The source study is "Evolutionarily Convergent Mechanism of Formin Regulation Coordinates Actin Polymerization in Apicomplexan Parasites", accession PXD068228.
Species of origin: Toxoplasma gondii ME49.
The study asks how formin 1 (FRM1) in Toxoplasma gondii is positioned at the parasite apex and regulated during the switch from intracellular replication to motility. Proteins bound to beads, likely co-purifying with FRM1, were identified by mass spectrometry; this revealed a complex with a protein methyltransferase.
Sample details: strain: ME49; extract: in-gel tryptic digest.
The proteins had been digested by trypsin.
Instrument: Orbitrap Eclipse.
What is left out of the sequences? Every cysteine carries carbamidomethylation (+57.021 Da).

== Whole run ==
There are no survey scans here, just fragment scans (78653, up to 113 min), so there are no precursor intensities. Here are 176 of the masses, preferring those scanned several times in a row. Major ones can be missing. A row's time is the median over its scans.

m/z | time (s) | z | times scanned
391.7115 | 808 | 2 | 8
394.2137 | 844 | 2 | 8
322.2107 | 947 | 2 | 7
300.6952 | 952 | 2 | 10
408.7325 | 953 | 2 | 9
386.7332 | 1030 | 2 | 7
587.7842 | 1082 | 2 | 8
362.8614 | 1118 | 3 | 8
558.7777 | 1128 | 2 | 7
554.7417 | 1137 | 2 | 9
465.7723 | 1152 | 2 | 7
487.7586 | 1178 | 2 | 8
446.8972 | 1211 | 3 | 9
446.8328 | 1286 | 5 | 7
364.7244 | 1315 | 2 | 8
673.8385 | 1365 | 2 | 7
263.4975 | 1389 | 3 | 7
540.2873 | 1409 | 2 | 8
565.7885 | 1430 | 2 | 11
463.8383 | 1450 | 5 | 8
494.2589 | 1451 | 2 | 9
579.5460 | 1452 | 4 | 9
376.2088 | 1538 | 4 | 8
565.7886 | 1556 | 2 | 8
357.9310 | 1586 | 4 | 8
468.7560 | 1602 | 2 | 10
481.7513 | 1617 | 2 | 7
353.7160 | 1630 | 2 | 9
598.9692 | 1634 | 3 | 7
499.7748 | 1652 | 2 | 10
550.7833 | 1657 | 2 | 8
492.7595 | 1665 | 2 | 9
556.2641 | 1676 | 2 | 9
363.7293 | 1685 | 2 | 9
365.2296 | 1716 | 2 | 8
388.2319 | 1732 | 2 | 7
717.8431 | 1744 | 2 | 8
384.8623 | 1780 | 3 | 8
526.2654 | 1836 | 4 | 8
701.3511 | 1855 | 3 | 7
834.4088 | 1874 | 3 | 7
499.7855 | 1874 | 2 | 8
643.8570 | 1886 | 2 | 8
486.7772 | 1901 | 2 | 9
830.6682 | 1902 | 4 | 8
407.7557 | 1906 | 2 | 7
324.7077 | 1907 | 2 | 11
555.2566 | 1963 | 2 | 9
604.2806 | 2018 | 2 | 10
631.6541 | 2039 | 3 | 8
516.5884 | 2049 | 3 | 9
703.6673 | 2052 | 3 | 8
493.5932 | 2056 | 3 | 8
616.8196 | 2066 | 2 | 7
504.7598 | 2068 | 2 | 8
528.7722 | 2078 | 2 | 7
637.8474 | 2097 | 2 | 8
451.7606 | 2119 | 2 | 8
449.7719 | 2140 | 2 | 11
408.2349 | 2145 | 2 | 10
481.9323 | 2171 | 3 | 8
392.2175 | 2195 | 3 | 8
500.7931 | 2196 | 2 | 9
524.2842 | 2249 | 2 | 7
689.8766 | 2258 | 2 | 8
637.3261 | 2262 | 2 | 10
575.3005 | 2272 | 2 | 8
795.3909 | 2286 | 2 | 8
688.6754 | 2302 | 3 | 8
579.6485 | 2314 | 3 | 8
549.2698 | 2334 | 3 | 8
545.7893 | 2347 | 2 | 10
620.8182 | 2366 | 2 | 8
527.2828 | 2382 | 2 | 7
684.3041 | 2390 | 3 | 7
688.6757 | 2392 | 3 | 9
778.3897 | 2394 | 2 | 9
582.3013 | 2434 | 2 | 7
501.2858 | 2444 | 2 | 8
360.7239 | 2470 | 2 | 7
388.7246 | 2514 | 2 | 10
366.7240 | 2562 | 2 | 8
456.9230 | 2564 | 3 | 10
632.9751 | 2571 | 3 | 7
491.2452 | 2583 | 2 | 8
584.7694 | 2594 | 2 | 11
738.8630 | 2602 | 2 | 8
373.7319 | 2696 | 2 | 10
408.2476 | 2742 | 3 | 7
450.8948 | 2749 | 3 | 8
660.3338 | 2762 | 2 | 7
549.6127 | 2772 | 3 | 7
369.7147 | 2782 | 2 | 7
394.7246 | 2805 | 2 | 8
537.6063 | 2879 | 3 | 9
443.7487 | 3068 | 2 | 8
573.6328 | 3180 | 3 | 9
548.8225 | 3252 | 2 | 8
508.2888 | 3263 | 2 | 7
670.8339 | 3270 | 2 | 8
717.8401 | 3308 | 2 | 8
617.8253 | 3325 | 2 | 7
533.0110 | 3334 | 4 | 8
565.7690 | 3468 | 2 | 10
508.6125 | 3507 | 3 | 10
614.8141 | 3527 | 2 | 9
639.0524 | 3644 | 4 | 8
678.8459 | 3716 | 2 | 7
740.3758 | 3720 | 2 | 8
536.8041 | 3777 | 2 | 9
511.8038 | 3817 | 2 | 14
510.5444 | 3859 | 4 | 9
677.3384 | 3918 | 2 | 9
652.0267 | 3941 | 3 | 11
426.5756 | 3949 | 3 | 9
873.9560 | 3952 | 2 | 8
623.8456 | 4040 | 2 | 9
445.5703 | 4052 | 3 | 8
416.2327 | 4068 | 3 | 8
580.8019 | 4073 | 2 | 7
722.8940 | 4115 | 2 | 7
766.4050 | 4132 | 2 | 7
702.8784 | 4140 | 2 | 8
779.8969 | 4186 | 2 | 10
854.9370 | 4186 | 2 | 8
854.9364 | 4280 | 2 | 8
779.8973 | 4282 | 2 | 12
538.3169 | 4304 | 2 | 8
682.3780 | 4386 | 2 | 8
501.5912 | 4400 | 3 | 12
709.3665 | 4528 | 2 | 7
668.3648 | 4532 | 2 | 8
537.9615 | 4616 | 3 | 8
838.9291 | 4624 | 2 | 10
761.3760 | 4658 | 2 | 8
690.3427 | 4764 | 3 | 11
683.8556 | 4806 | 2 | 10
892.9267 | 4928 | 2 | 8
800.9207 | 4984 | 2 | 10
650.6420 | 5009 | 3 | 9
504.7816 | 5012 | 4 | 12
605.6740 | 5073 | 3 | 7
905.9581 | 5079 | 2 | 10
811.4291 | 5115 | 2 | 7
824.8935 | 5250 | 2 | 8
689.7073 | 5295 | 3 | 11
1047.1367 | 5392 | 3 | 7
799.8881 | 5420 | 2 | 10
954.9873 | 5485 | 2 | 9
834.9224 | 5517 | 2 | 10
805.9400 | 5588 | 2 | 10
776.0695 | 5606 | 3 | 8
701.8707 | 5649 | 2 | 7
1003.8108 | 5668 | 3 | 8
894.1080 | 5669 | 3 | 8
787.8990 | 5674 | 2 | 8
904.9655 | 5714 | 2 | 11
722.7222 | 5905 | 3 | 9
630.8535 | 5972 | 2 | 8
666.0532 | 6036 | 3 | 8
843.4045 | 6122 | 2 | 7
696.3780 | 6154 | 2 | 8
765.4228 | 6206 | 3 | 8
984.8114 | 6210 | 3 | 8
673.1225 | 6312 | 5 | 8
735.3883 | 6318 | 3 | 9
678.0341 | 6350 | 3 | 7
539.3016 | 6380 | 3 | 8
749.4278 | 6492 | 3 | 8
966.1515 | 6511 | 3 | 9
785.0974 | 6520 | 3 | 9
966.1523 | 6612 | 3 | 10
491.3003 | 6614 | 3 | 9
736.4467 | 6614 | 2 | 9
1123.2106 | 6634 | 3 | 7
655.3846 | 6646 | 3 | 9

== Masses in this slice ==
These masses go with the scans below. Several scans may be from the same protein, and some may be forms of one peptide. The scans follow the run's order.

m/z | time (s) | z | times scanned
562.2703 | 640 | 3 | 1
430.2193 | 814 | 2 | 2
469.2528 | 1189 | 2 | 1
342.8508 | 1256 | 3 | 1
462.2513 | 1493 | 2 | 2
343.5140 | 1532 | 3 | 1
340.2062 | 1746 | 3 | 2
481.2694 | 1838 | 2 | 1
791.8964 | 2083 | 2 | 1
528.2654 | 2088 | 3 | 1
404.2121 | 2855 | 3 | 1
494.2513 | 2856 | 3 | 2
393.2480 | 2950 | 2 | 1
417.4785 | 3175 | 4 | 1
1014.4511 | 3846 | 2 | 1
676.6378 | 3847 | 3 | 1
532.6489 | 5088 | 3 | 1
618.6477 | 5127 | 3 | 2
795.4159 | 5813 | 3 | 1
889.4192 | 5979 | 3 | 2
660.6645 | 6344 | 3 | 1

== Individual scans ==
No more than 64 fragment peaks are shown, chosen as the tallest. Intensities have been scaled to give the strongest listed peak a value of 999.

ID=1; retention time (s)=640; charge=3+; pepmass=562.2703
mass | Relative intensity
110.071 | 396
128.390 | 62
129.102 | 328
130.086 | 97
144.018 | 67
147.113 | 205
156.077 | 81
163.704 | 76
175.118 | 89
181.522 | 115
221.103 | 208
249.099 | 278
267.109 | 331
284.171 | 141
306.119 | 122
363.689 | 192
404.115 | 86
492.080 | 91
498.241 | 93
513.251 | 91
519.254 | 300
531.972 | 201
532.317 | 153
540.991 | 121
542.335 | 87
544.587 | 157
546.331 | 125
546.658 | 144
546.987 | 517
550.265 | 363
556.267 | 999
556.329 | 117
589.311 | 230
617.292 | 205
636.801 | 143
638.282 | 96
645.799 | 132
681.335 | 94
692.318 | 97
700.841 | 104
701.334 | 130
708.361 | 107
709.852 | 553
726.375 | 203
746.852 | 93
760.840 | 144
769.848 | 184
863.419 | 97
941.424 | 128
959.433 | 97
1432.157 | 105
Fragment assignments: 147.113 (y1+) | 284.171 (y2+) | 589.311 (y5+) | 726.375 (y6+) | 363.689 (y6++) | 863.419 (y7+) | 617.292 (y11++) | 681.335 (y12++) | 709.852 (y13++) | 519.254 (y14+++) | 267.109 (b2+) | 638.282 (b6+) | 959.433 (b9+) | 769.848 (b14++) | 129.102 (y1-H2O+) | 130.086 (y1-NH3+) | 708.361 (y6-H2O+) | 700.841 (y13-H2O++) | 701.334 (y13-NH3++) | 249.099 (b2-H2O+) | 306.119 (b3-H2O+) | 941.424 (b9-H2O+) | 692.318 (b13-H2O++) | 760.840 (b14-H2O++) | 556.267 (p-H2O+++) | 110.071 (Imm-H)
Top hit: EHGKGESPHHGTFHK
Assignment confidence: 99%
Competing matches: none
Source protein: Transmembrane protein (TGME49_267740, S8EYU6)

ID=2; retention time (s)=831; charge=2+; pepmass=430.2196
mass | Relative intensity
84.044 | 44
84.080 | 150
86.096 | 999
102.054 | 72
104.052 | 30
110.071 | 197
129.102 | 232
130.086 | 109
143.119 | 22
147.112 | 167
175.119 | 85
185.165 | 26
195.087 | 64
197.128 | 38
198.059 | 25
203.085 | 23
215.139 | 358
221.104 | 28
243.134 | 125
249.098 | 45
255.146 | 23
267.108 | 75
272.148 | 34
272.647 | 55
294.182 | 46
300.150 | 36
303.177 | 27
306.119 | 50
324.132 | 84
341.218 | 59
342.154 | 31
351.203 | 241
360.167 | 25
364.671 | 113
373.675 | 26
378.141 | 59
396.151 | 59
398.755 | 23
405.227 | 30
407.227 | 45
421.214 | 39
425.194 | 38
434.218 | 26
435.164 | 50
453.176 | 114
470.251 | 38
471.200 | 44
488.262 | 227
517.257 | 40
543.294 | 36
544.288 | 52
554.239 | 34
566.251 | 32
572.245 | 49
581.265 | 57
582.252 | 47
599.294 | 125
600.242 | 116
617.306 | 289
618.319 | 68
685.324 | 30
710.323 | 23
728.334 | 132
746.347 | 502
Fragment assignments: 147.112 (y1+) | 294.182 (y2+) | 351.203 (y3+) | 488.262 (y4+) | 617.306 (y5+) | 746.347 (y6+) | 373.675 (y6++) | 243.134 (b2+) | 566.251 (b5+) | 129.102 (y1-H2O+) | 130.086 (y1-NH3+) | 470.251 (y4-H2O+) | 599.294 (y5-H2O+) | 300.150 (y5-H2O++) | 728.334 (y6-H2O+) | 364.671 (y6-H2O++) | 215.139 (a2+) | 421.214 (p-H2O++) | 195.087 (int. HG) | 249.098 (int. EH-H2O) | 267.108 (int. EH) | 306.119 (int. EHG-H2O) | 324.132 (int. EHG) | 342.154 (int. HGF) | 378.141 (int. EEH-H2O) | 396.151 (int. EEH) | 453.176 (int. EEHG) | 471.200 (int. EHGF) | 84.044 (Imm-E-H2O) | 84.080 (Imm-K-NH3) | 86.096 (Imm-L/I) | 102.054 (Imm-E) | 110.071 (Imm-H)
Top hit: LEEHGFK
Assignment confidence: 99%
Competing matches: none
Source protein: NADPH--hemoprotein reductase (TGRH88_058030, A0A7J6JSU4)

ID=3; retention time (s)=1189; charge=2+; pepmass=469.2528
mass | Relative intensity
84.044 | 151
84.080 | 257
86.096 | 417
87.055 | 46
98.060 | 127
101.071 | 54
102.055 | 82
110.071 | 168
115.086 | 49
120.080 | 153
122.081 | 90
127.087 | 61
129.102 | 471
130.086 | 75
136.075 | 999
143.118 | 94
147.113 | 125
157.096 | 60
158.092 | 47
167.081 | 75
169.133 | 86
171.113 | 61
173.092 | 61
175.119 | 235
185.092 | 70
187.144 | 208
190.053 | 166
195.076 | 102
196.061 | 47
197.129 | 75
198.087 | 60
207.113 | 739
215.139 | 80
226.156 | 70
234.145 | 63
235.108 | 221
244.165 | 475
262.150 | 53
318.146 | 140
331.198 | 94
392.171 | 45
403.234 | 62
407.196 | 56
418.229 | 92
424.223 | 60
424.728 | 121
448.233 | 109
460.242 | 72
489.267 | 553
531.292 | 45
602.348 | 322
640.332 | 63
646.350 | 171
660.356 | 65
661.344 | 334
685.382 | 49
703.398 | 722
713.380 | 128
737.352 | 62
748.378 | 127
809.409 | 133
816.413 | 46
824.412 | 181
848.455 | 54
Fragment assignments: 147.113 (y1+) | 244.165 (y2+) | 331.198 (y3+) | 418.229 (y4+) | 489.267 (y5+) | 602.348 (y6+) | 703.398 (y7+) | 235.108 (b2+) | 129.102 (y1-H2O+) | 130.086 (y1-NH3+) | 226.156 (y2-H2O+) | 685.382 (y7-H2O+) | 848.455 (y8-H2O+) | 424.728 (y8-H2O++) | 318.146 (b3-H2O+) | 207.113 (a2+) | 157.096 (int. SP-CO) | 167.081 (int. SP-H2O) | 185.092 (int. SP) | 187.144 (int. TI-CO) | 197.129 (int. TI-H2O) | 215.139 (int. TI) | 84.080 (Imm-K-NH3) | 86.096 (Imm-L/I) | 136.075 (Imm-Y)
Top hit: AYTIASSPK
Assignment confidence: 99%
Competing matches: none
Source protein: NADPH--hemoprotein reductase (TGRH88_058030, A0A7J6JSU4)

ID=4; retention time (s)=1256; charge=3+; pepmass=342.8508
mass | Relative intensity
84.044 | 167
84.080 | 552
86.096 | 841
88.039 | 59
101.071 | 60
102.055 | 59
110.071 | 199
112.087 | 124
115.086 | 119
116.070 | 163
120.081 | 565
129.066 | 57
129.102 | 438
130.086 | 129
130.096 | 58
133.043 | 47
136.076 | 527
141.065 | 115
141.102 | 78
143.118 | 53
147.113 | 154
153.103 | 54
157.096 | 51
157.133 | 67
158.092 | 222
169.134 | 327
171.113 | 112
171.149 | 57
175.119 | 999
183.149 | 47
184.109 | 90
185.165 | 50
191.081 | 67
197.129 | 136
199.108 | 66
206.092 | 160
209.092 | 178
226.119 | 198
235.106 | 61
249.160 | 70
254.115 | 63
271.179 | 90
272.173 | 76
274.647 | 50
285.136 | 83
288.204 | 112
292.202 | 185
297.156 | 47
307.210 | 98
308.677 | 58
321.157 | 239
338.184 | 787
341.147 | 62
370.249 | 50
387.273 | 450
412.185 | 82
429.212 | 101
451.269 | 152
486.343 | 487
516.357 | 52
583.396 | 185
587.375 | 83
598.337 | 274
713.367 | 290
Fragment assignments: 175.119 (y1+) | 338.184 (y2+) | 451.269 (y3+) | 598.337 (y4+) | 713.367 (y5+) | 429.212 (b4+) | 321.157 (y2-NH3+) | 297.156 (b3-NH3+) | 412.185 (b4-NH3+) | 158.092 (a2+) | 84.080 (Imm-K-NH3) | 86.096 (Imm-L/I) | 88.039 (Imm-D) | 112.087 (Imm-R-NH3) | 120.081 (Imm-F) | 136.076 (Imm-Y)
Top hit: ANKDFLYR
Assignment confidence: 99%
Competing matches: none
Source protein: NADPH--hemoprotein reductase (TGRH88_058030, A0A7J6JSU4)

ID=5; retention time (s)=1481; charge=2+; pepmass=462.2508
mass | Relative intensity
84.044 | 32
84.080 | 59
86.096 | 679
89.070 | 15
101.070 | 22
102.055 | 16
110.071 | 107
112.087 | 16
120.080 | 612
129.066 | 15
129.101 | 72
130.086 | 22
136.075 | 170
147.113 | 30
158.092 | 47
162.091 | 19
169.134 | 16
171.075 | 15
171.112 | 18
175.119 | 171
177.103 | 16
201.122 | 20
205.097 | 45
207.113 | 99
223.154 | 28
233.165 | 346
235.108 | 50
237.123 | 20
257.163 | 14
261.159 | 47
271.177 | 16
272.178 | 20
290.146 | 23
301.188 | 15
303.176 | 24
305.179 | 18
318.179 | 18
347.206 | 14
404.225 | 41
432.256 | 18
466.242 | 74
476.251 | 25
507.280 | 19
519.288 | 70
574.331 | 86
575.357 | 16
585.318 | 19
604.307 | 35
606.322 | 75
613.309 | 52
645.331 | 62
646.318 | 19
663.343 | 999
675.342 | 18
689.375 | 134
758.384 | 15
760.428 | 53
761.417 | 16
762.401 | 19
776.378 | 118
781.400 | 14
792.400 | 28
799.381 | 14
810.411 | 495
Fragment assignments: 175.119 (y1+) | 432.256 (y4+) | 519.288 (y5+) | 606.322 (y6+) | 663.343 (y7+) | 810.411 (y8+) | 261.159 (b2+) | 318.179 (b3+) | 158.092 (y1-NH3+) | 257.163 (y2-NH3+) | 645.331 (y7-H2O+) | 646.318 (y7-NH3+) | 792.400 (y8-H2O+) | 233.165 (a2+) | 171.112 (int. AV) | 177.103 (int. FG-CO) | 205.097 (int. FG) | 86.096 (Imm-L/I) | 112.087 (Imm-R-NH3) | 120.080 (Imm-F)
Top hit: IFGSSSAVR
Assignment confidence: 99%
Competing matches: none
Source protein: NADPH--hemoprotein reductase (TGRH88_058030, A0A7J6JSU4)

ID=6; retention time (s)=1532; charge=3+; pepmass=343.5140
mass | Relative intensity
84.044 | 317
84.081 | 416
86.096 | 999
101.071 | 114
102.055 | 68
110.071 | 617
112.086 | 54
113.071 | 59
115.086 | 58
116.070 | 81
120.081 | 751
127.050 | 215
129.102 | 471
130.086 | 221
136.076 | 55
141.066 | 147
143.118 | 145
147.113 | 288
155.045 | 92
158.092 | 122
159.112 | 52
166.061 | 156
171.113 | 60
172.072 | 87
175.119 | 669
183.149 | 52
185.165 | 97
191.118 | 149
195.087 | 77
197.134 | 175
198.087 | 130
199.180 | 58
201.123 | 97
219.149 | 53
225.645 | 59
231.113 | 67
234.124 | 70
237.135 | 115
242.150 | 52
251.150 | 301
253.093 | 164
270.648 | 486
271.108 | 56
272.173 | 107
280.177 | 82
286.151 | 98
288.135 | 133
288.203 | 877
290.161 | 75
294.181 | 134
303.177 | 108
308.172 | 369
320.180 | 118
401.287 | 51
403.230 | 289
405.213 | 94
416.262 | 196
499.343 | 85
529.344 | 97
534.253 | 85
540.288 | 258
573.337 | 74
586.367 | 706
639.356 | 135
Fragment assignments: 175.119 (y1+) | 288.203 (y2+) | 403.230 (y3+) | 540.288 (y4+) | 270.648 (y4++) | 639.356 (y5+) | 320.180 (y5++) | 172.072 (b2+) | 158.092 (y1-NH3+) | 155.045 (b2-NH3+) | 237.135 (int. VH) | 253.093 (int. HD) | 86.096 (Imm-L/I) | 110.071 (Imm-H) | 112.086 (Imm-R-NH3) | 120.081 (Imm-F)
Top hit: GNAFVHDLR
Assignment confidence: 99%
Competing matches: none
Source protein: NADPH--hemoprotein reductase (TGRH88_058030, A0A7J6JSU4)

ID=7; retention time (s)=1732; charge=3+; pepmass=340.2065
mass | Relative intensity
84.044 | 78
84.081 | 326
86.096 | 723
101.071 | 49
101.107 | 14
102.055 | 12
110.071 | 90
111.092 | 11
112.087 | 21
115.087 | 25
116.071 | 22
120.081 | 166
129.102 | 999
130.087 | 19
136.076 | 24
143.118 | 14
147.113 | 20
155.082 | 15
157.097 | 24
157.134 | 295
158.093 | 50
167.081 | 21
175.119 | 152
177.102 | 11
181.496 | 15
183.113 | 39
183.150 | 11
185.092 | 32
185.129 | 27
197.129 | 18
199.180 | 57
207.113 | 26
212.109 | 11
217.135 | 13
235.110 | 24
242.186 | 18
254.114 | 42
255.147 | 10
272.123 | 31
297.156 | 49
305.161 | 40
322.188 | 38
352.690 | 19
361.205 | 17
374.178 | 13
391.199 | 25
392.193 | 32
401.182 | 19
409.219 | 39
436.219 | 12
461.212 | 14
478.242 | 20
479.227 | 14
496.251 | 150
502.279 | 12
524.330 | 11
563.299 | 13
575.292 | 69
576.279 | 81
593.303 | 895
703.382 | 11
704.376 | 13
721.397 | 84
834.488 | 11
Fragment assignments: 175.119 (y1+) | 322.188 (y2+) | 409.219 (y3+) | 496.251 (y4+) | 593.303 (y5+) | 297.156 (y5++) | 721.397 (y6+) | 361.205 (y6++) | 834.488 (y7+) | 185.129 (b2+) | 158.093 (y1-NH3+) | 305.161 (y2-NH3+) | 392.193 (y3-NH3+) | 478.242 (y4-H2O+) | 479.227 (y4-NH3+) | 575.292 (y5-H2O+) | 576.279 (y5-NH3+) | 703.382 (y6-H2O+) | 704.376 (y6-NH3+) | 352.690 (y6-NH3++) | 157.134 (a2+) | 157.097 (int. PS-CO) | 167.081 (int. PS-H2O) | 185.092 (int. PS) | 207.113 (int. SF-CO) | 235.110 (int. SF) | 242.186 (int. IK) | 254.114 (int. PSS-H2O) | 272.123 (int. PSS) | 84.081 (Imm-K-NH3) | 86.096 (Imm-L/I) | 101.107 (Imm-K) | 112.087 (Imm-R-NH3) | 120.081 (Imm-F)
Top hit: ALIKPSSFR
Assignment confidence: 99%
Competing matches: none
Source protein: NADPH--hemoprotein reductase (TGRH88_058030, A0A7J6JSU4)

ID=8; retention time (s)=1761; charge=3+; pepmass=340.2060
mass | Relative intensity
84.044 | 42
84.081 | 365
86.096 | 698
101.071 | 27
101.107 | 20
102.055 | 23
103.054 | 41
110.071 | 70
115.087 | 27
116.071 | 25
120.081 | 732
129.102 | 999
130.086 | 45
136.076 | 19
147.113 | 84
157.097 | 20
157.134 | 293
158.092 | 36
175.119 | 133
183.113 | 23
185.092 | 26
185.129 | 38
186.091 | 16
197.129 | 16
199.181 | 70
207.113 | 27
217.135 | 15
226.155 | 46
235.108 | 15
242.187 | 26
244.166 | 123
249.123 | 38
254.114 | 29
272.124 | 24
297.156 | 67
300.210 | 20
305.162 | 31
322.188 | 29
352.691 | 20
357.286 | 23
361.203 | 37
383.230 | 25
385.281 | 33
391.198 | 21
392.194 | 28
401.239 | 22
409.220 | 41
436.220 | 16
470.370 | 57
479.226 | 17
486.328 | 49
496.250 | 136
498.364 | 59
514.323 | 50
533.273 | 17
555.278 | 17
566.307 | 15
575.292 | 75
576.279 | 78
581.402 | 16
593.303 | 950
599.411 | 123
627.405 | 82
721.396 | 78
Same precursor as scan 7 and at about the same time. Shared peaks include that scan's y1+, y2+, y3+, y4+, y5+, y5++, y6+ and y6++.
Fragment assignments: 175.119 (y1+) | 322.188 (y2+) | 409.220 (y3+) | 496.250 (y4+) | 593.303 (y5+) | 297.156 (y5++) | 721.396 (y6+) | 361.203 (y6++) | 185.129 (b2+) | 158.092 (y1-NH3+) | 305.162 (y2-NH3+) | 392.194 (y3-NH3+) | 479.226 (y4-NH3+) | 575.292 (y5-H2O+) | 576.279 (y5-NH3+) | 352.691 (y6-NH3++) | 157.134 (a2+) | 157.097 (int. PS-CO) | 185.092 (int. PS) | 207.113 (int. SF-CO) | 226.155 (int. KP) | 235.108 (int. SF) | 242.187 (int. IK) | 254.114 (int. PSS-H2O) | 272.124 (int. PSS) | 84.081 (Imm-K-NH3) | 86.096 (Imm-L/I) | 101.107 (Imm-K) | 120.081 (Imm-F)
Top hit: ALIKPSSFR
Assignment confidence: 99%
Competing matches: none
Source protein: NADPH--hemoprotein reductase (TGRH88_058030, A0A7J6JSU4)

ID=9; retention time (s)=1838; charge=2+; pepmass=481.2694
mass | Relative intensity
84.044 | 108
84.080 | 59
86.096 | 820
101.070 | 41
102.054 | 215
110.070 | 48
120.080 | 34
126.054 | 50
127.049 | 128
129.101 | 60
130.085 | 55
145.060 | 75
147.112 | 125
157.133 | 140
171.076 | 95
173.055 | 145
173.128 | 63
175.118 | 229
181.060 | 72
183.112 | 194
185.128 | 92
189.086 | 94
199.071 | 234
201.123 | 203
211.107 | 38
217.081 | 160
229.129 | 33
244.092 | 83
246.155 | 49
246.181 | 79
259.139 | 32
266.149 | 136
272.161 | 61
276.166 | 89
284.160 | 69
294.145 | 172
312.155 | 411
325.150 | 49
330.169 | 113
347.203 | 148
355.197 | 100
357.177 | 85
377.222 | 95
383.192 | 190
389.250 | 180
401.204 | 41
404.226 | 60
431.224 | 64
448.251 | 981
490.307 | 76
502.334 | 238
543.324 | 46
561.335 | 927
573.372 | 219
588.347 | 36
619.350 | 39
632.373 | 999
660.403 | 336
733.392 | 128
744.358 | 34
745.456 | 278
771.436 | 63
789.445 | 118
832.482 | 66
Fragment assignments: 175.118 (y1+) | 246.155 (y2+) | 347.203 (y3+) | 448.251 (y4+) | 561.335 (y5+) | 632.373 (y6+) | 745.456 (y7+) | 832.482 (y8+) | 217.081 (b2+) | 330.169 (b3+) | 401.204 (b4+) | 229.129 (y2-NH3+) | 431.224 (y4-NH3+) | 543.324 (y5-H2O+) | 199.071 (b2-H2O+) | 312.155 (b3-H2O+) | 383.192 (b4-H2O+) | 102.054 (a1+) | 189.086 (a2+) | 157.133 (int. LA-CO) | 173.128 (int. SL-CO) | 183.112 (int. SL-H2O) | 185.128 (int. LA) | 201.123 (int. SL) | 272.161 (int. SLA) | 84.044 (Imm-E-H2O) | 86.096 (Imm-L/I)
Top hit: ESLAITTAR
Assignment confidence: 99%
Competing matches: none
Source protein: NADPH--hemoprotein reductase (TGRH88_058030, A0A7J6JSU4)

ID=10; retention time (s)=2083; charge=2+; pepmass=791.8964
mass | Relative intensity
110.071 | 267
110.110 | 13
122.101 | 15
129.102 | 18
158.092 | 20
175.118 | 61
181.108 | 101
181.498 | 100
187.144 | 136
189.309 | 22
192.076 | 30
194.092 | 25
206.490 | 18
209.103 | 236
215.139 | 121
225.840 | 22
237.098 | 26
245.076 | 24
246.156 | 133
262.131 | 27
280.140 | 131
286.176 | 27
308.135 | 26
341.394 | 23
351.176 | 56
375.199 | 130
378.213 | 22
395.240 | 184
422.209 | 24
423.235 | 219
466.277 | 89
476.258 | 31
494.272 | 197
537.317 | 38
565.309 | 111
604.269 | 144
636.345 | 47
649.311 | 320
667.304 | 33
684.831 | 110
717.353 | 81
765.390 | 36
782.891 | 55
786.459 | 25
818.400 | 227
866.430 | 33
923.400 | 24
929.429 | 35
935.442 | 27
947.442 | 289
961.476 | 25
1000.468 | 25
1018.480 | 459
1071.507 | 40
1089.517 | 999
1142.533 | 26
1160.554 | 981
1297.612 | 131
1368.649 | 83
Fragment assignments: 175.118 (y1+) | 246.156 (y2+) | 375.199 (y3+) | 604.269 (y6+) | 717.353 (y7+) | 818.400 (y8+) | 947.442 (y9+) | 1018.480 (y10+) | 1089.517 (y11+) | 1160.554 (y12+) | 1297.612 (y13+) | 649.311 (y13++) | 1368.649 (y14+) | 684.831 (y14++) | 215.139 (b2+) | 286.176 (b3+) | 423.235 (b4+) | 494.272 (b5+) | 565.309 (b6+) | 636.345 (b7+) | 765.390 (b8+) | 866.430 (b9+) | 158.092 (y1-NH3+) | 929.429 (y9-H2O+) | 1000.468 (y10-H2O+) | 1071.507 (y11-H2O+) | 476.258 (b5-H2O+) | 187.144 (a2+) | 395.240 (a4+) | 466.277 (a5+) | 537.317 (a6+) | 782.891 (p-H2O++) | 181.108 (int. AH-CO) | 209.103 (int. AH) | 245.076 (int. DE) | 280.140 (int. AHA) | 351.176 (int. AHAA) | 110.071 (Imm-H)
Top hit: TLAHAAAETLGGDEAR
Assignment confidence: 99%
Competing matches: none
Source protein: NADPH--hemoprotein reductase (TGRH88_058030, A0A7J6JSU4)

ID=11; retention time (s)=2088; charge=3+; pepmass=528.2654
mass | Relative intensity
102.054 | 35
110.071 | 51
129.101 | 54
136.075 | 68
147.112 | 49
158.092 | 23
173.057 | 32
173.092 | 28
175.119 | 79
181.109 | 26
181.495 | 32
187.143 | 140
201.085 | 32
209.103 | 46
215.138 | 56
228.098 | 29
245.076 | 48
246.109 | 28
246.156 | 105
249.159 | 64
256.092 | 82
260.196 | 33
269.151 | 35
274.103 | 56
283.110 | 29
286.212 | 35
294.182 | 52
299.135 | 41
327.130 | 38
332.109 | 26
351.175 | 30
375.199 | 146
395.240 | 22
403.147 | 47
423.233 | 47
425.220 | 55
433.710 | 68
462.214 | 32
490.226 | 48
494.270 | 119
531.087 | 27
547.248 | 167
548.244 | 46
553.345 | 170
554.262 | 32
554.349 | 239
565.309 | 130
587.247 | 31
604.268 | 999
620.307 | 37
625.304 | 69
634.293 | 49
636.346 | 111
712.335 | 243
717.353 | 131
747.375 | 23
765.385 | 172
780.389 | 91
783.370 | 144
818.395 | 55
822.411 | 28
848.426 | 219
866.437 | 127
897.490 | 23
Same neutral mass as scan 10, in a different charge state and at about the same time. Recurring here: that scan's b8+, b9+, y1+, y2+, y3+, y6+, y7+ and y8+.
Fragment assignments: 175.119 (y1+) | 246.156 (y2+) | 375.199 (y3+) | 490.226 (y4+) | 547.248 (y5+) | 604.268 (y6+) | 717.353 (y7+) | 818.395 (y8+) | 215.138 (b2+) | 423.233 (b4+) | 494.270 (b5+) | 565.309 (b6+) | 636.346 (b7+) | 765.385 (b8+) | 866.437 (b9+) | 158.092 (y1-NH3+) | 587.247 (y6-NH3+) | 747.375 (b8-H2O+) | 848.426 (b9-H2O+) | 187.143 (a2+) | 395.240 (a4+) | 173.092 (int. AE-CO) | 181.109 (int. AH-CO) | 201.085 (int. AE) | 209.103 (int. AH) | 245.076 (int. DE) | 351.175 (int. AHAA) | 102.054 (Imm-E) | 110.071 (Imm-H)
Top hit: TLAHAAAETLGGDEAR
Assignment confidence: 99%
Competing matches: none
Source protein: NADPH--hemoprotein reductase (TGRH88_058030, A0A7J6JSU4)
Probable co-eluting peptide: DGTASAEMFK, 2+, precursor 528.74. Ions: 147.112 (y1+) | 173.057 (b2+) | 274.103 (b3+) | 294.182 (y2+) | 425.220 (y3+) | 554.262 (y4+) | 625.304 (y5+) | 712.335 (y6+) | 783.370 (y7+)

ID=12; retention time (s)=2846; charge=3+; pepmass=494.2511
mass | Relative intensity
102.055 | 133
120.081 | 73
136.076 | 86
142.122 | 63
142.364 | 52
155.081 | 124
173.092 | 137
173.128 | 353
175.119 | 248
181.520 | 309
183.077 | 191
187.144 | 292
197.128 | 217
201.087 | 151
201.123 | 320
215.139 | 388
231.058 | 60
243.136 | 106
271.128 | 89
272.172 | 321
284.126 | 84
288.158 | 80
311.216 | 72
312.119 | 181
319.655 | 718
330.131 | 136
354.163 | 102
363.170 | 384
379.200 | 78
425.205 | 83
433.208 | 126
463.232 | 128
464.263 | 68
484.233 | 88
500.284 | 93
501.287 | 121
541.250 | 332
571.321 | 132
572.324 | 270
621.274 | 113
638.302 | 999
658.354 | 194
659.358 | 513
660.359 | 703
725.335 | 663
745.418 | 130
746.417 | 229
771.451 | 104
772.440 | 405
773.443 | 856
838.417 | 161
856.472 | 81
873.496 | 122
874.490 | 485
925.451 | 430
Fragment assignments: 175.119 (y1+) | 484.233 (y4+) | 541.250 (y5+) | 271.128 (y5++) | 638.302 (y6+) | 319.655 (y6++) | 725.335 (y7+) | 363.170 (y7++) | 838.417 (y8+) | 925.451 (y9+) | 463.232 (y9++) | 201.087 (b2+) | 330.131 (b3+) | 621.274 (y6-NH3+) | 354.163 (y7-H2O++) | 183.077 (b2-H2O+) | 312.119 (b3-H2O+) | 425.205 (b4-H2O+) | 102.055 (a1+) | 173.092 (a2+) | 155.081 (int. PG) | 173.128 (int. IS-CO) | 201.123 (int. IS) | 215.139 (int. EL-CO) | 243.136 (int. EL) | 288.158 (int. SLS)
Top hit: EAELISLSPGGHDR
Assignment confidence: 99%
Competing matches: none
Source protein: Transmembrane protein (TGME49_267740, S8EYU6)

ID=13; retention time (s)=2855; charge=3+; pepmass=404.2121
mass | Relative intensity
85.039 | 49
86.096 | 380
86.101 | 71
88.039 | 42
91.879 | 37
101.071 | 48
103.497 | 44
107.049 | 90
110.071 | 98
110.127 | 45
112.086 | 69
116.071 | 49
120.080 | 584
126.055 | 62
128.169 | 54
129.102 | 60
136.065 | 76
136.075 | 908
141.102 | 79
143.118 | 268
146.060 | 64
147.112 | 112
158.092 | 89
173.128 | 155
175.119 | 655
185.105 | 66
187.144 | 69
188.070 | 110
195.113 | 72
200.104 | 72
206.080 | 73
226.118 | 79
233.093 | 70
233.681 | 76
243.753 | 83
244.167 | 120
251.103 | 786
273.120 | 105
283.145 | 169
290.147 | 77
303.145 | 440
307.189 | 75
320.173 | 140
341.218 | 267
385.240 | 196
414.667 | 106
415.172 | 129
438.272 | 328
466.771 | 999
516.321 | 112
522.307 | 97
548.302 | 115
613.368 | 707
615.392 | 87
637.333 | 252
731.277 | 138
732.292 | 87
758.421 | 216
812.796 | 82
Fragment assignments: 175.119 (y1+) | 290.147 (y2+) | 516.321 (y4+) | 613.368 (y5+) | 307.189 (y5++) | 385.240 (y6++) | 466.771 (y7++) | 548.302 (y8++) | 158.092 (y1-NH3+) | 273.120 (y2-NH3+) | 88.039 (a1+) | 251.103 (a2+) | 320.173 (int. YR) | 86.096 (Imm-L/I) | 112.086 (Imm-R-NH3) | 136.075 (Imm-Y)
Top hit: DYYRPLLDR
Assignment confidence: 99%
Competing matches: none
Source protein: Transmembrane protein (TGME49_267740, S8EYU6)

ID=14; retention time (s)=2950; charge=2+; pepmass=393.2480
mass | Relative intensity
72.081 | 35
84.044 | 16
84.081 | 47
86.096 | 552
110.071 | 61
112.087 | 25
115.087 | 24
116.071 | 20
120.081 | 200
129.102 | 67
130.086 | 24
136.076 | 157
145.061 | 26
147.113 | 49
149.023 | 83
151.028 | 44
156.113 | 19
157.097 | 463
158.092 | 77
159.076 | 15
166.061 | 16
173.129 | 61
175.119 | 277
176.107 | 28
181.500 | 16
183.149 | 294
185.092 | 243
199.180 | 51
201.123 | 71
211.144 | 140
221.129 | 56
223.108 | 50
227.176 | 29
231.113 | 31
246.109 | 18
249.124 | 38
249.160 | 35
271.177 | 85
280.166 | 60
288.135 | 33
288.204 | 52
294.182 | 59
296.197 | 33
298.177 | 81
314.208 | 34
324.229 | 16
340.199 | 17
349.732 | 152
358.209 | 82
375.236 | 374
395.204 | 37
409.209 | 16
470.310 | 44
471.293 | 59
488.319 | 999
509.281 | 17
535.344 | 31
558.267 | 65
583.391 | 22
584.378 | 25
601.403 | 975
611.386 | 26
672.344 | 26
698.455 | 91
Fragment assignments: 175.119 (y1+) | 288.204 (y2+) | 375.236 (y3+) | 488.319 (y4+) | 601.403 (y5+) | 698.455 (y6+) | 349.732 (y6++) | 185.092 (b2+) | 298.177 (b3+) | 158.092 (y1-NH3+) | 271.177 (y2-NH3+) | 358.209 (y3-NH3+) | 470.310 (y4-H2O+) | 471.293 (y4-NH3+) | 583.391 (y5-H2O+) | 584.378 (y5-NH3+) | 280.166 (b3-H2O+) | 157.097 (a2+) | 173.129 (int. LS-CO) | 183.149 (int. PL-CO) | 199.180 (int. LL-CO) | 201.123 (int. LS) | 211.144 (int. PL) | 227.176 (int. LL) | 296.197 (int. LLS-H2O) | 314.208 (int. LLS) | 324.229 (int. PLL) | 86.096 (Imm-L/I) | 112.087 (Imm-R-NH3)
Top hit: SPLLSLR
Assignment confidence: 99%
Competing matches: none
Source protein: NADPH--hemoprotein reductase (TGRH88_058030, A0A7J6JSU4)

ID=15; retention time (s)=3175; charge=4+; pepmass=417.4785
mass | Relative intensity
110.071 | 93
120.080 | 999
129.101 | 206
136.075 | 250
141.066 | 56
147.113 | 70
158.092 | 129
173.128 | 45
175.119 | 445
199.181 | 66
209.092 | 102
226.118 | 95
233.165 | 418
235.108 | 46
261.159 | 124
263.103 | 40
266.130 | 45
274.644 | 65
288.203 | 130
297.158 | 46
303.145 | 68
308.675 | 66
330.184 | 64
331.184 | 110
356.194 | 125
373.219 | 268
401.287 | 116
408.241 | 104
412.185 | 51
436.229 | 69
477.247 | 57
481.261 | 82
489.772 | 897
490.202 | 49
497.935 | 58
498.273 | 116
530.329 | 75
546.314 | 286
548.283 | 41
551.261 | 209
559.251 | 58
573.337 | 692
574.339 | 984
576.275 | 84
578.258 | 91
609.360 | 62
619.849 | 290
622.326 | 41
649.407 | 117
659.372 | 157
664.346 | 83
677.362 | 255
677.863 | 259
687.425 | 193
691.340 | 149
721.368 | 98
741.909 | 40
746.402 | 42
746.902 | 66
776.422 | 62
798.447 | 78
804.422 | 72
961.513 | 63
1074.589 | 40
Fragment assignments: 175.119 (y1+) | 288.203 (y2+) | 401.287 (y3+) | 530.329 (y4+) | 659.372 (y5+) | 408.241 (y6++) | 489.772 (y7++) | 546.314 (y8++) | 619.849 (y9++) | 677.362 (y10++) | 576.275 (b5+) | 746.902 (b12++) | 961.513 (y7-NH3+) | 481.261 (y7-NH3++) | 1074.589 (y8-NH3+) | 297.158 (b3-NH3+) | 412.185 (b4-NH3+) | 559.251 (b5-NH3+) | 158.092 (a2+) | 548.283 (a5+) | 233.165 (int. FL-CO) | 235.108 (int. DF-CO) | 261.159 (int. FL) | 263.103 (int. DF) | 578.258 (int. YREE) | 120.080 (Imm-F) | 136.075 (Imm-Y) | 677.863 (y10++ iso1)
Top hit: ANKDFLYREELLR
Assignment confidence: 99%
Competing matches: none
Source protein: NADPH--hemoprotein reductase (TGRH88_058030, A0A7J6JSU4)

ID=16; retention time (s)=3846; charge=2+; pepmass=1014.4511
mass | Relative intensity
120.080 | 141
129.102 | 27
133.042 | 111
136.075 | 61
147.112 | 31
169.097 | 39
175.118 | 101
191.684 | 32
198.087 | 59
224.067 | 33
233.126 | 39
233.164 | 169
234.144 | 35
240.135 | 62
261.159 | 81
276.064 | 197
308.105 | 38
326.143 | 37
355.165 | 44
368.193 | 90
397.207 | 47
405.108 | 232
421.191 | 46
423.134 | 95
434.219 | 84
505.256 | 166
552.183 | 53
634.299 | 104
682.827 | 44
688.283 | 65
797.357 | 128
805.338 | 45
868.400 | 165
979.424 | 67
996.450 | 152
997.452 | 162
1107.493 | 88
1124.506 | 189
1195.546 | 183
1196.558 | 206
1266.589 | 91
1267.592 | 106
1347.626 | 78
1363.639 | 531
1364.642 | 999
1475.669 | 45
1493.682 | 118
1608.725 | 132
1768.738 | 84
Fragment assignments: 175.118 (y1+) | 434.219 (y3+) | 505.256 (y4+) | 634.299 (y5+) | 797.357 (y6+) | 868.400 (y7+) | 996.450 (y8+) | 1124.506 (y9+) | 1195.546 (y10+) | 1266.589 (y11+) | 1363.639 (y12+) | 261.159 (b2+) | 421.191 (b3+) | 979.424 (y8-NH3+) | 1107.493 (y9-NH3+) | 1475.669 (y13-NH3+) | 233.164 (a2+) | 169.097 (int. PA) | 240.135 (int. PAA) | 276.064 (int. CD) | 308.105 (int. FC) | 368.193 (int. PAAQ) | 405.108 (int. CDE) | 423.134 (int. FCD) | 120.080 (Imm-F) | 133.042 (Imm-C(cam)) | 136.075 (Imm-Y) | 997.452 (y8+ iso1) | 1196.558 (y10+ iso1) | 1267.592 (y11+ iso1)
Top hit: LFCDEPAAQQAYEACVR
Assignment confidence: 99%
Competing matches: none
Source protein: NADPH--hemoprotein reductase (TGRH88_058030, A0A7J6JSU4)

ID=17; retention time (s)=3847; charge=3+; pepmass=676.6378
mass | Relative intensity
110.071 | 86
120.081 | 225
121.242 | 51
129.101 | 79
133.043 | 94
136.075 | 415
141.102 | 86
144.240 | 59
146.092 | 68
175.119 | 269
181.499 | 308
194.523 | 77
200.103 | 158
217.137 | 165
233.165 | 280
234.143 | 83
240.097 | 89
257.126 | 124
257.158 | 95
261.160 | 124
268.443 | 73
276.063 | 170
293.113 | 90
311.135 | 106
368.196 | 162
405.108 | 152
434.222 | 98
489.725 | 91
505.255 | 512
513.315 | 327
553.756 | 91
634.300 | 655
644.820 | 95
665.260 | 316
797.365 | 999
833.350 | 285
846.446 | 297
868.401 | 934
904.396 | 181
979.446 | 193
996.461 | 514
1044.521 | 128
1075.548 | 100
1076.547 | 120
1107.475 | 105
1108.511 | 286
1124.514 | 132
Same neutral mass as scan 16, in a different charge state and at about the same time. Recurring here: that scan's y1+, y3+, y4+, y5+, y6+, y7+, y8+ and y9+.
Fragment assignments: 175.119 (y1+) | 434.222 (y3+) | 505.255 (y4+) | 634.300 (y5+) | 797.365 (y6+) | 868.401 (y7+) | 996.461 (y8+) | 1124.514 (y9+) | 261.160 (b2+) | 665.260 (b5+) | 833.350 (b7+) | 904.396 (b8+) | 257.158 (y2-NH3+) | 489.725 (y8-H2O++) | 553.756 (y9-H2O++) | 233.165 (a2+) | 200.103 (int. AQ) | 257.126 (int. QQ) | 276.063 (int. CD) | 293.113 (int. YE) | 368.196 (int. PAAQ) | 405.108 (int. CDE) | 120.081 (Imm-F) | 133.043 (Imm-C(cam)) | 136.075 (Imm-Y)
Top hit: LFCDEPAAQQAYEACVR
Assignment confidence: 99%
Competing matches: none
Source protein: NADPH--hemoprotein reductase (TGRH88_058030, A0A7J6JSU4)

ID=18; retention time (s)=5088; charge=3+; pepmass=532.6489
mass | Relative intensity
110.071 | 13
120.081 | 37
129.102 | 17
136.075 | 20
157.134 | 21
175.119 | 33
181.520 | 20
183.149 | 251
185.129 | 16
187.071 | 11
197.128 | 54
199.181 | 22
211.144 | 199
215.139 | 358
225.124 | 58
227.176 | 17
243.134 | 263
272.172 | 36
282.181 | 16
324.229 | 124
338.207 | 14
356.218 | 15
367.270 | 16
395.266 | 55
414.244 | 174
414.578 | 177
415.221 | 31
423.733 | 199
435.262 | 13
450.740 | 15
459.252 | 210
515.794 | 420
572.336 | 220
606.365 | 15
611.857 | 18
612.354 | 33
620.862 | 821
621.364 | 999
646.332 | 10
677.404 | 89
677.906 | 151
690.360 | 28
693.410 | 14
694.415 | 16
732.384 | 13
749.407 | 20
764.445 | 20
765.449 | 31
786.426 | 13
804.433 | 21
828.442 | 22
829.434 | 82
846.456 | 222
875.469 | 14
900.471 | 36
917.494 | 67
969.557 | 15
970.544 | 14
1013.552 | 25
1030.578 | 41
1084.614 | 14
Fragment assignments: 175.119 (y1+) | 272.172 (y2+) | 749.407 (y6+) | 846.456 (y7+) | 423.733 (y7++) | 917.494 (y8+) | 459.252 (y8++) | 1030.578 (y9+) | 515.794 (y9++) | 572.336 (y10++) | 620.862 (y11++) | 414.244 (y11+++) | 677.404 (y12++) | 243.134 (b2+) | 356.218 (b3+) | 732.384 (y6-NH3+) | 828.442 (y7-H2O+) | 829.434 (y7-NH3+) | 415.221 (y7-NH3++) | 900.471 (y8-NH3+) | 450.740 (y8-NH3++) | 1013.552 (y9-NH3+) | 611.857 (y11-H2O++) | 612.354 (y11-NH3++) | 225.124 (b2-H2O+) | 338.207 (b3-H2O+) | 435.262 (b4-H2O+) | 215.139 (a2+) | 157.134 (int. LA-CO) | 183.149 (int. LP-CO) | 185.129 (int. LA) | 199.181 (int. LL-CO) | 211.144 (int. LP) | 227.176 (int. LL) | 282.181 (int. LAP) | 324.229 (int. LLP) | 395.266 (int. PLLA) | 120.081 (Imm-F) | 414.578 (y11+++ iso1) | 621.364 (y11++ iso1)
Top hit: ELLPLLAPSFSRPR
Assignment confidence: 99%
Competing matches: none
Source protein: NADPH--hemoprotein reductase (TGRH88_058030, A0A7J6JSU4)

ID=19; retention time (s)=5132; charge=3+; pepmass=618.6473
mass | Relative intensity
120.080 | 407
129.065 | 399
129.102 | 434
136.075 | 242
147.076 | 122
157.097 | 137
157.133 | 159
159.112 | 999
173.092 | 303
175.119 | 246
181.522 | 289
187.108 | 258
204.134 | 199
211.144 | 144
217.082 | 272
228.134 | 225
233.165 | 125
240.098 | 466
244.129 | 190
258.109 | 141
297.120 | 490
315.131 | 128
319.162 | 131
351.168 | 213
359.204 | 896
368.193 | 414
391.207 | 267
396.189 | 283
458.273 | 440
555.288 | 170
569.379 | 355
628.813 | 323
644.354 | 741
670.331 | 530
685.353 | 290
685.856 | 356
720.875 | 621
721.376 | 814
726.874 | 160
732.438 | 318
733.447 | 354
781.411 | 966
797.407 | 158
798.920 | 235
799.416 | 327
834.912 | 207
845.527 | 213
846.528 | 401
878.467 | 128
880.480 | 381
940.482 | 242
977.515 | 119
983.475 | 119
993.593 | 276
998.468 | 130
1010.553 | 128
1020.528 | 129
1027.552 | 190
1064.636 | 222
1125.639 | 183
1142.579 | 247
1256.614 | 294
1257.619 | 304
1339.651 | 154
Fragment assignments: 175.119 (y1+) | 359.204 (y3+) | 458.273 (y4+) | 644.354 (y5+) | 781.411 (y6+) | 391.207 (y6++) | 880.480 (y7+) | 1027.552 (y8+) | 1142.579 (y9+) | 1256.614 (y10+) | 628.813 (y10++) | 685.353 (y11++) | 720.875 (y12++) | 798.920 (y14++) | 258.109 (b2+) | 315.131 (b3+) | 240.098 (b2-H2O+) | 297.120 (b3-H2O+) | 396.189 (b4-H2O+) | 129.102 (int. GV-CO) | 157.097 (int. GV) | 228.134 (int. LN) | 120.080 (Imm-F) | 685.856 (y11++ iso1) | 721.376 (y12++ iso1) | 799.416 (y14++ iso1) | 1257.619 (y10+ iso1)
Top hit: EQGVALNDFVHWVPSR
Assignment confidence: 99%
Competing matches: none
Source protein: NADPH--hemoprotein reductase (TGRH88_058030, A0A7J6JSU4)
Probable co-eluting peptide: TAAFLYPIIAR, 2+, precursor 618.36. Ions: 173.092 (b2+) | 244.129 (b3+) | 569.379 (y5+) | 732.438 (y6+) | 845.527 (y7+)

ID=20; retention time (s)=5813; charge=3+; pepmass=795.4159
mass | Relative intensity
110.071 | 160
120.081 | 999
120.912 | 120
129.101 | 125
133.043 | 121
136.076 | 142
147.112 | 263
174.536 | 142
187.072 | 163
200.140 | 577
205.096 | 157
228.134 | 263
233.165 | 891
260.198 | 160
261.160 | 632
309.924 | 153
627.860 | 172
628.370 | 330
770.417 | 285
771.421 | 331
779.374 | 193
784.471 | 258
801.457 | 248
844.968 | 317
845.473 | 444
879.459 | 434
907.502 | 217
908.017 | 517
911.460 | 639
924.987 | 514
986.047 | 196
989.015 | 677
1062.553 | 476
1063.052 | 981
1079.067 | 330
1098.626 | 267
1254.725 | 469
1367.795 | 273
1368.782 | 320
Fragment assignments: 147.112 (y1+) | 260.198 (y2+) | 628.370 (y6+) | 784.471 (y7+) | 1254.725 (y11+) | 627.860 (y11++) | 1367.795 (y12+) | 801.457 (y14++) | 844.968 (y15++) | 924.987 (y16++) | 989.015 (y18++) | 1062.553 (y19++) | 261.160 (b2+) | 129.101 (y1-H2O+) | 233.165 (a2+) | 205.096 (int. FG) | 120.081 (Imm-F) | 133.043 (Imm-C(cam)) | 845.473 (y15++ iso1) | 1063.052 (y19++ iso1)
Top hit: LFFGACSSFITQQLRPGDVLK
Assignment confidence: 90%
Competing matches: none
Source protein: NADPH--hemoprotein reductase (TGRH88_058030, A0A7J6JSU4)

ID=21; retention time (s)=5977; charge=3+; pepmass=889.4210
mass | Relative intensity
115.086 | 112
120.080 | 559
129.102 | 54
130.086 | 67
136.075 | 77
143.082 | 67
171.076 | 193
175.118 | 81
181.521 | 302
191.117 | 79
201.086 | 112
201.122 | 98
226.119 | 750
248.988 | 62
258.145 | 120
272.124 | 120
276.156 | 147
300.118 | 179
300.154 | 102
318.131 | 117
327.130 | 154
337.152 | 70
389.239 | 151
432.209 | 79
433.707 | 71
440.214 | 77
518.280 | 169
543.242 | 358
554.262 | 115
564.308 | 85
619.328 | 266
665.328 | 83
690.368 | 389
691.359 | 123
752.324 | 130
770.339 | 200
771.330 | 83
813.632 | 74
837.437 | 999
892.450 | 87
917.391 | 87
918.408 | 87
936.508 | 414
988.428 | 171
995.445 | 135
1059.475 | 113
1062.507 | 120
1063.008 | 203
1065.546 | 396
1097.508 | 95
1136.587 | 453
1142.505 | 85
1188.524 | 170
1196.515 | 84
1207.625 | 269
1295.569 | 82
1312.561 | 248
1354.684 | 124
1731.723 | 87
Fragment assignments: 276.156 (y2+) | 389.239 (y3+) | 518.280 (y4+) | 619.328 (y5+) | 690.368 (y6+) | 837.437 (y7+) | 936.508 (y8+) | 1065.546 (y9+) | 1136.587 (y10+) | 1207.625 (y11+) | 1354.684 (y12+) | 1062.507 (y20++) | 318.131 (b3+) | 543.242 (b5+) | 1312.561 (b13+) | 129.102 (y1-H2O+) | 130.086 (y1-NH3+) | 258.145 (y2-H2O+) | 171.076 (b2-H2O+) | 300.118 (b3-H2O+) | 115.086 (int. AA-CO) | 143.082 (int. AA) | 201.086 (int. AE) | 226.119 (int. PQ) | 272.124 (int. AAE) | 300.154 (int. AEV) | 327.130 (int. PGGD) | 440.214 (int. PGGDI) | 554.262 (int. PGGDIN) | 120.080 (Imm-F) | 1063.008 (y20++ iso1)
Top hit: STEPQPGGDINSEFAAEVFATEIEK
Assignment confidence: 99%
Competing matches: none
Source protein: Transmembrane protein (TGME49_267740, S8EYU6)

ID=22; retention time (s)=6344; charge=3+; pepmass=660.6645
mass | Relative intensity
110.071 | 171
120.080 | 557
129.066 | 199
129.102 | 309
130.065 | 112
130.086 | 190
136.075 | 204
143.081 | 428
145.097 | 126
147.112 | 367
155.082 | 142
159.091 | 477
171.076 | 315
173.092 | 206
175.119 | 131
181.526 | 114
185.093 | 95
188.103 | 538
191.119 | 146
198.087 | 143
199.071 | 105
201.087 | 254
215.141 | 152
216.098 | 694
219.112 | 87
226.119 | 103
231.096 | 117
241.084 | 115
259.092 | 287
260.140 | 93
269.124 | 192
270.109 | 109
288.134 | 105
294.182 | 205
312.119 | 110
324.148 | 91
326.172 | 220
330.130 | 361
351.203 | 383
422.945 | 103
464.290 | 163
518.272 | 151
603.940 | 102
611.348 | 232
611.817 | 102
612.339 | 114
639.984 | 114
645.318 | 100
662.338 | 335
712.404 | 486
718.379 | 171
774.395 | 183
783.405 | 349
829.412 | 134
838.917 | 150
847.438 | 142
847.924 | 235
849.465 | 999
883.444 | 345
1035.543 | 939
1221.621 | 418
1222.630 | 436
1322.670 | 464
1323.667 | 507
Fragment assignments: 147.112 (y1+) | 294.182 (y2+) | 351.203 (y3+) | 464.290 (y4+) | 611.348 (y5+) | 712.404 (y6+) | 849.465 (y7+) | 1035.543 (y8+) | 518.272 (y8++) | 1221.621 (y9+) | 1322.670 (y10+) | 718.379 (y11++) | 216.098 (b2+) | 129.102 (y1-H2O+) | 130.086 (y1-NH3+) | 774.395 (y12-NH3++) | 838.917 (y13-NH3++) | 198.087 (b2-H2O+) | 199.071 (b2-NH3+) | 269.124 (b3-H2O+) | 270.109 (b3-NH3+) | 188.103 (a2+) | 145.097 (int. TA-CO) | 155.082 (int. TA-H2O) | 173.092 (int. TA) | 201.087 (int. AE) | 215.141 (int. IT) | 231.096 (int. EE-CO) | 241.084 (int. EE-H2O) | 259.092 (int. EE) | 260.140 (int. TW-CO) | 288.134 (int. TW) | 312.119 (int. AEE-H2O) | 324.148 (int. WH) | 330.130 (int. AEE) | 110.071 (Imm-H) | 120.080 (Imm-F) | 159.091 (Imm-W) | 1222.630 (y9+ iso1) | 1323.667 (y10+ iso1)
Top hit: NTAEEITWWHTFLGFK
Assignment confidence: 90%
Competing matches: none
Source protein: NADPH--hemoprotein reductase (TGRH88_058030, A0A7J6JSU4)

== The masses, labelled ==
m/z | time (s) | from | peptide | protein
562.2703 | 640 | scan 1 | EHGKGESPHHGTFHK | Transmembrane protein (S8EYU6)
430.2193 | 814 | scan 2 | LEEHGFK | NADPH--hemoprotein reductase (A0A7J6JSU4)
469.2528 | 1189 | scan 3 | AYTIASSPK | NADPH--hemoprotein reductase (A0A7J6JSU4)
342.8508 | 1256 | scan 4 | ANKDFLYR | NADPH--hemoprotein reductase (A0A7J6JSU4)
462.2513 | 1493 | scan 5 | IFGSSSAVR | NADPH--hemoprotein reductase (A0A7J6JSU4)
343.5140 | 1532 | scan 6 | GNAFVHDLR | NADPH--hemoprotein reductase (A0A7J6JSU4)
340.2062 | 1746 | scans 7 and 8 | ALIKPSSFR | NADPH--hemoprotein reductase (A0A7J6JSU4)
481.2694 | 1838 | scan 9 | ESLAITTAR | NADPH--hemoprotein reductase (A0A7J6JSU4)
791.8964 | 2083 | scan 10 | TLAHAAAETLGGDEAR | NADPH--hemoprotein reductase (A0A7J6JSU4)
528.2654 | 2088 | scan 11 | TLAHAAAETLGGDEAR | NADPH--hemoprotein reductase (A0A7J6JSU4)
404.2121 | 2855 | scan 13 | DYYRPLLDR | Transmembrane protein (S8EYU6)
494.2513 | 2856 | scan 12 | EAELISLSPGGHDR | Transmembrane protein (S8EYU6)
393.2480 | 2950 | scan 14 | SPLLSLR | NADPH--hemoprotein reductase (A0A7J6JSU4)
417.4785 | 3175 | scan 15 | ANKDFLYREELLR | NADPH--hemoprotein reductase (A0A7J6JSU4)
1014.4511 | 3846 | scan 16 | LFCDEPAAQQAYEACVR | NADPH--hemoprotein reductase (A0A7J6JSU4)
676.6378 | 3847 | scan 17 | LFCDEPAAQQAYEACVR | NADPH--hemoprotein reductase (A0A7J6JSU4)
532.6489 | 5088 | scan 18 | ELLPLLAPSFSRPR | NADPH--hemoprotein reductase (A0A7J6JSU4)
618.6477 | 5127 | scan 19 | EQGVALNDFVHWVPSR | NADPH--hemoprotein reductase (A0A7J6JSU4)
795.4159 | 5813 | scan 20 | LFFGACSSFITQQLRPGDVLK | NADPH--hemoprotein reductase (A0A7J6JSU4)
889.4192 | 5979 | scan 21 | STEPQPGGDINSEFAAEVFATEIEK | Transmembrane protein (S8EYU6)
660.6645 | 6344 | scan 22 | NTAEEITWWHTFLGFK | NADPH--hemoprotein reductase (A0A7J6JSU4)

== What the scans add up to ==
- Scans 1, 12, 13 and 21: 4 peptides of Transmembrane protein (TGME49_267740, S8EYU6). These scans cover residues 114-122, 130-144, 181-194 and 257-281 of its 340 residues.
- Scans 2, 3, 4, 5, 6, 7, 8, 9, 10, 11, 14, 15, 16, 17, 18, 19, 20 and 22: 15 peptides of NADPH--hemoprotein reductase (TGRH88_058030, A0A7J6JSU4). These scans cover residues 507-538, 610-647, 684-692, 715-739, 753-782, 829-841 and 914-938 of its 949 residues.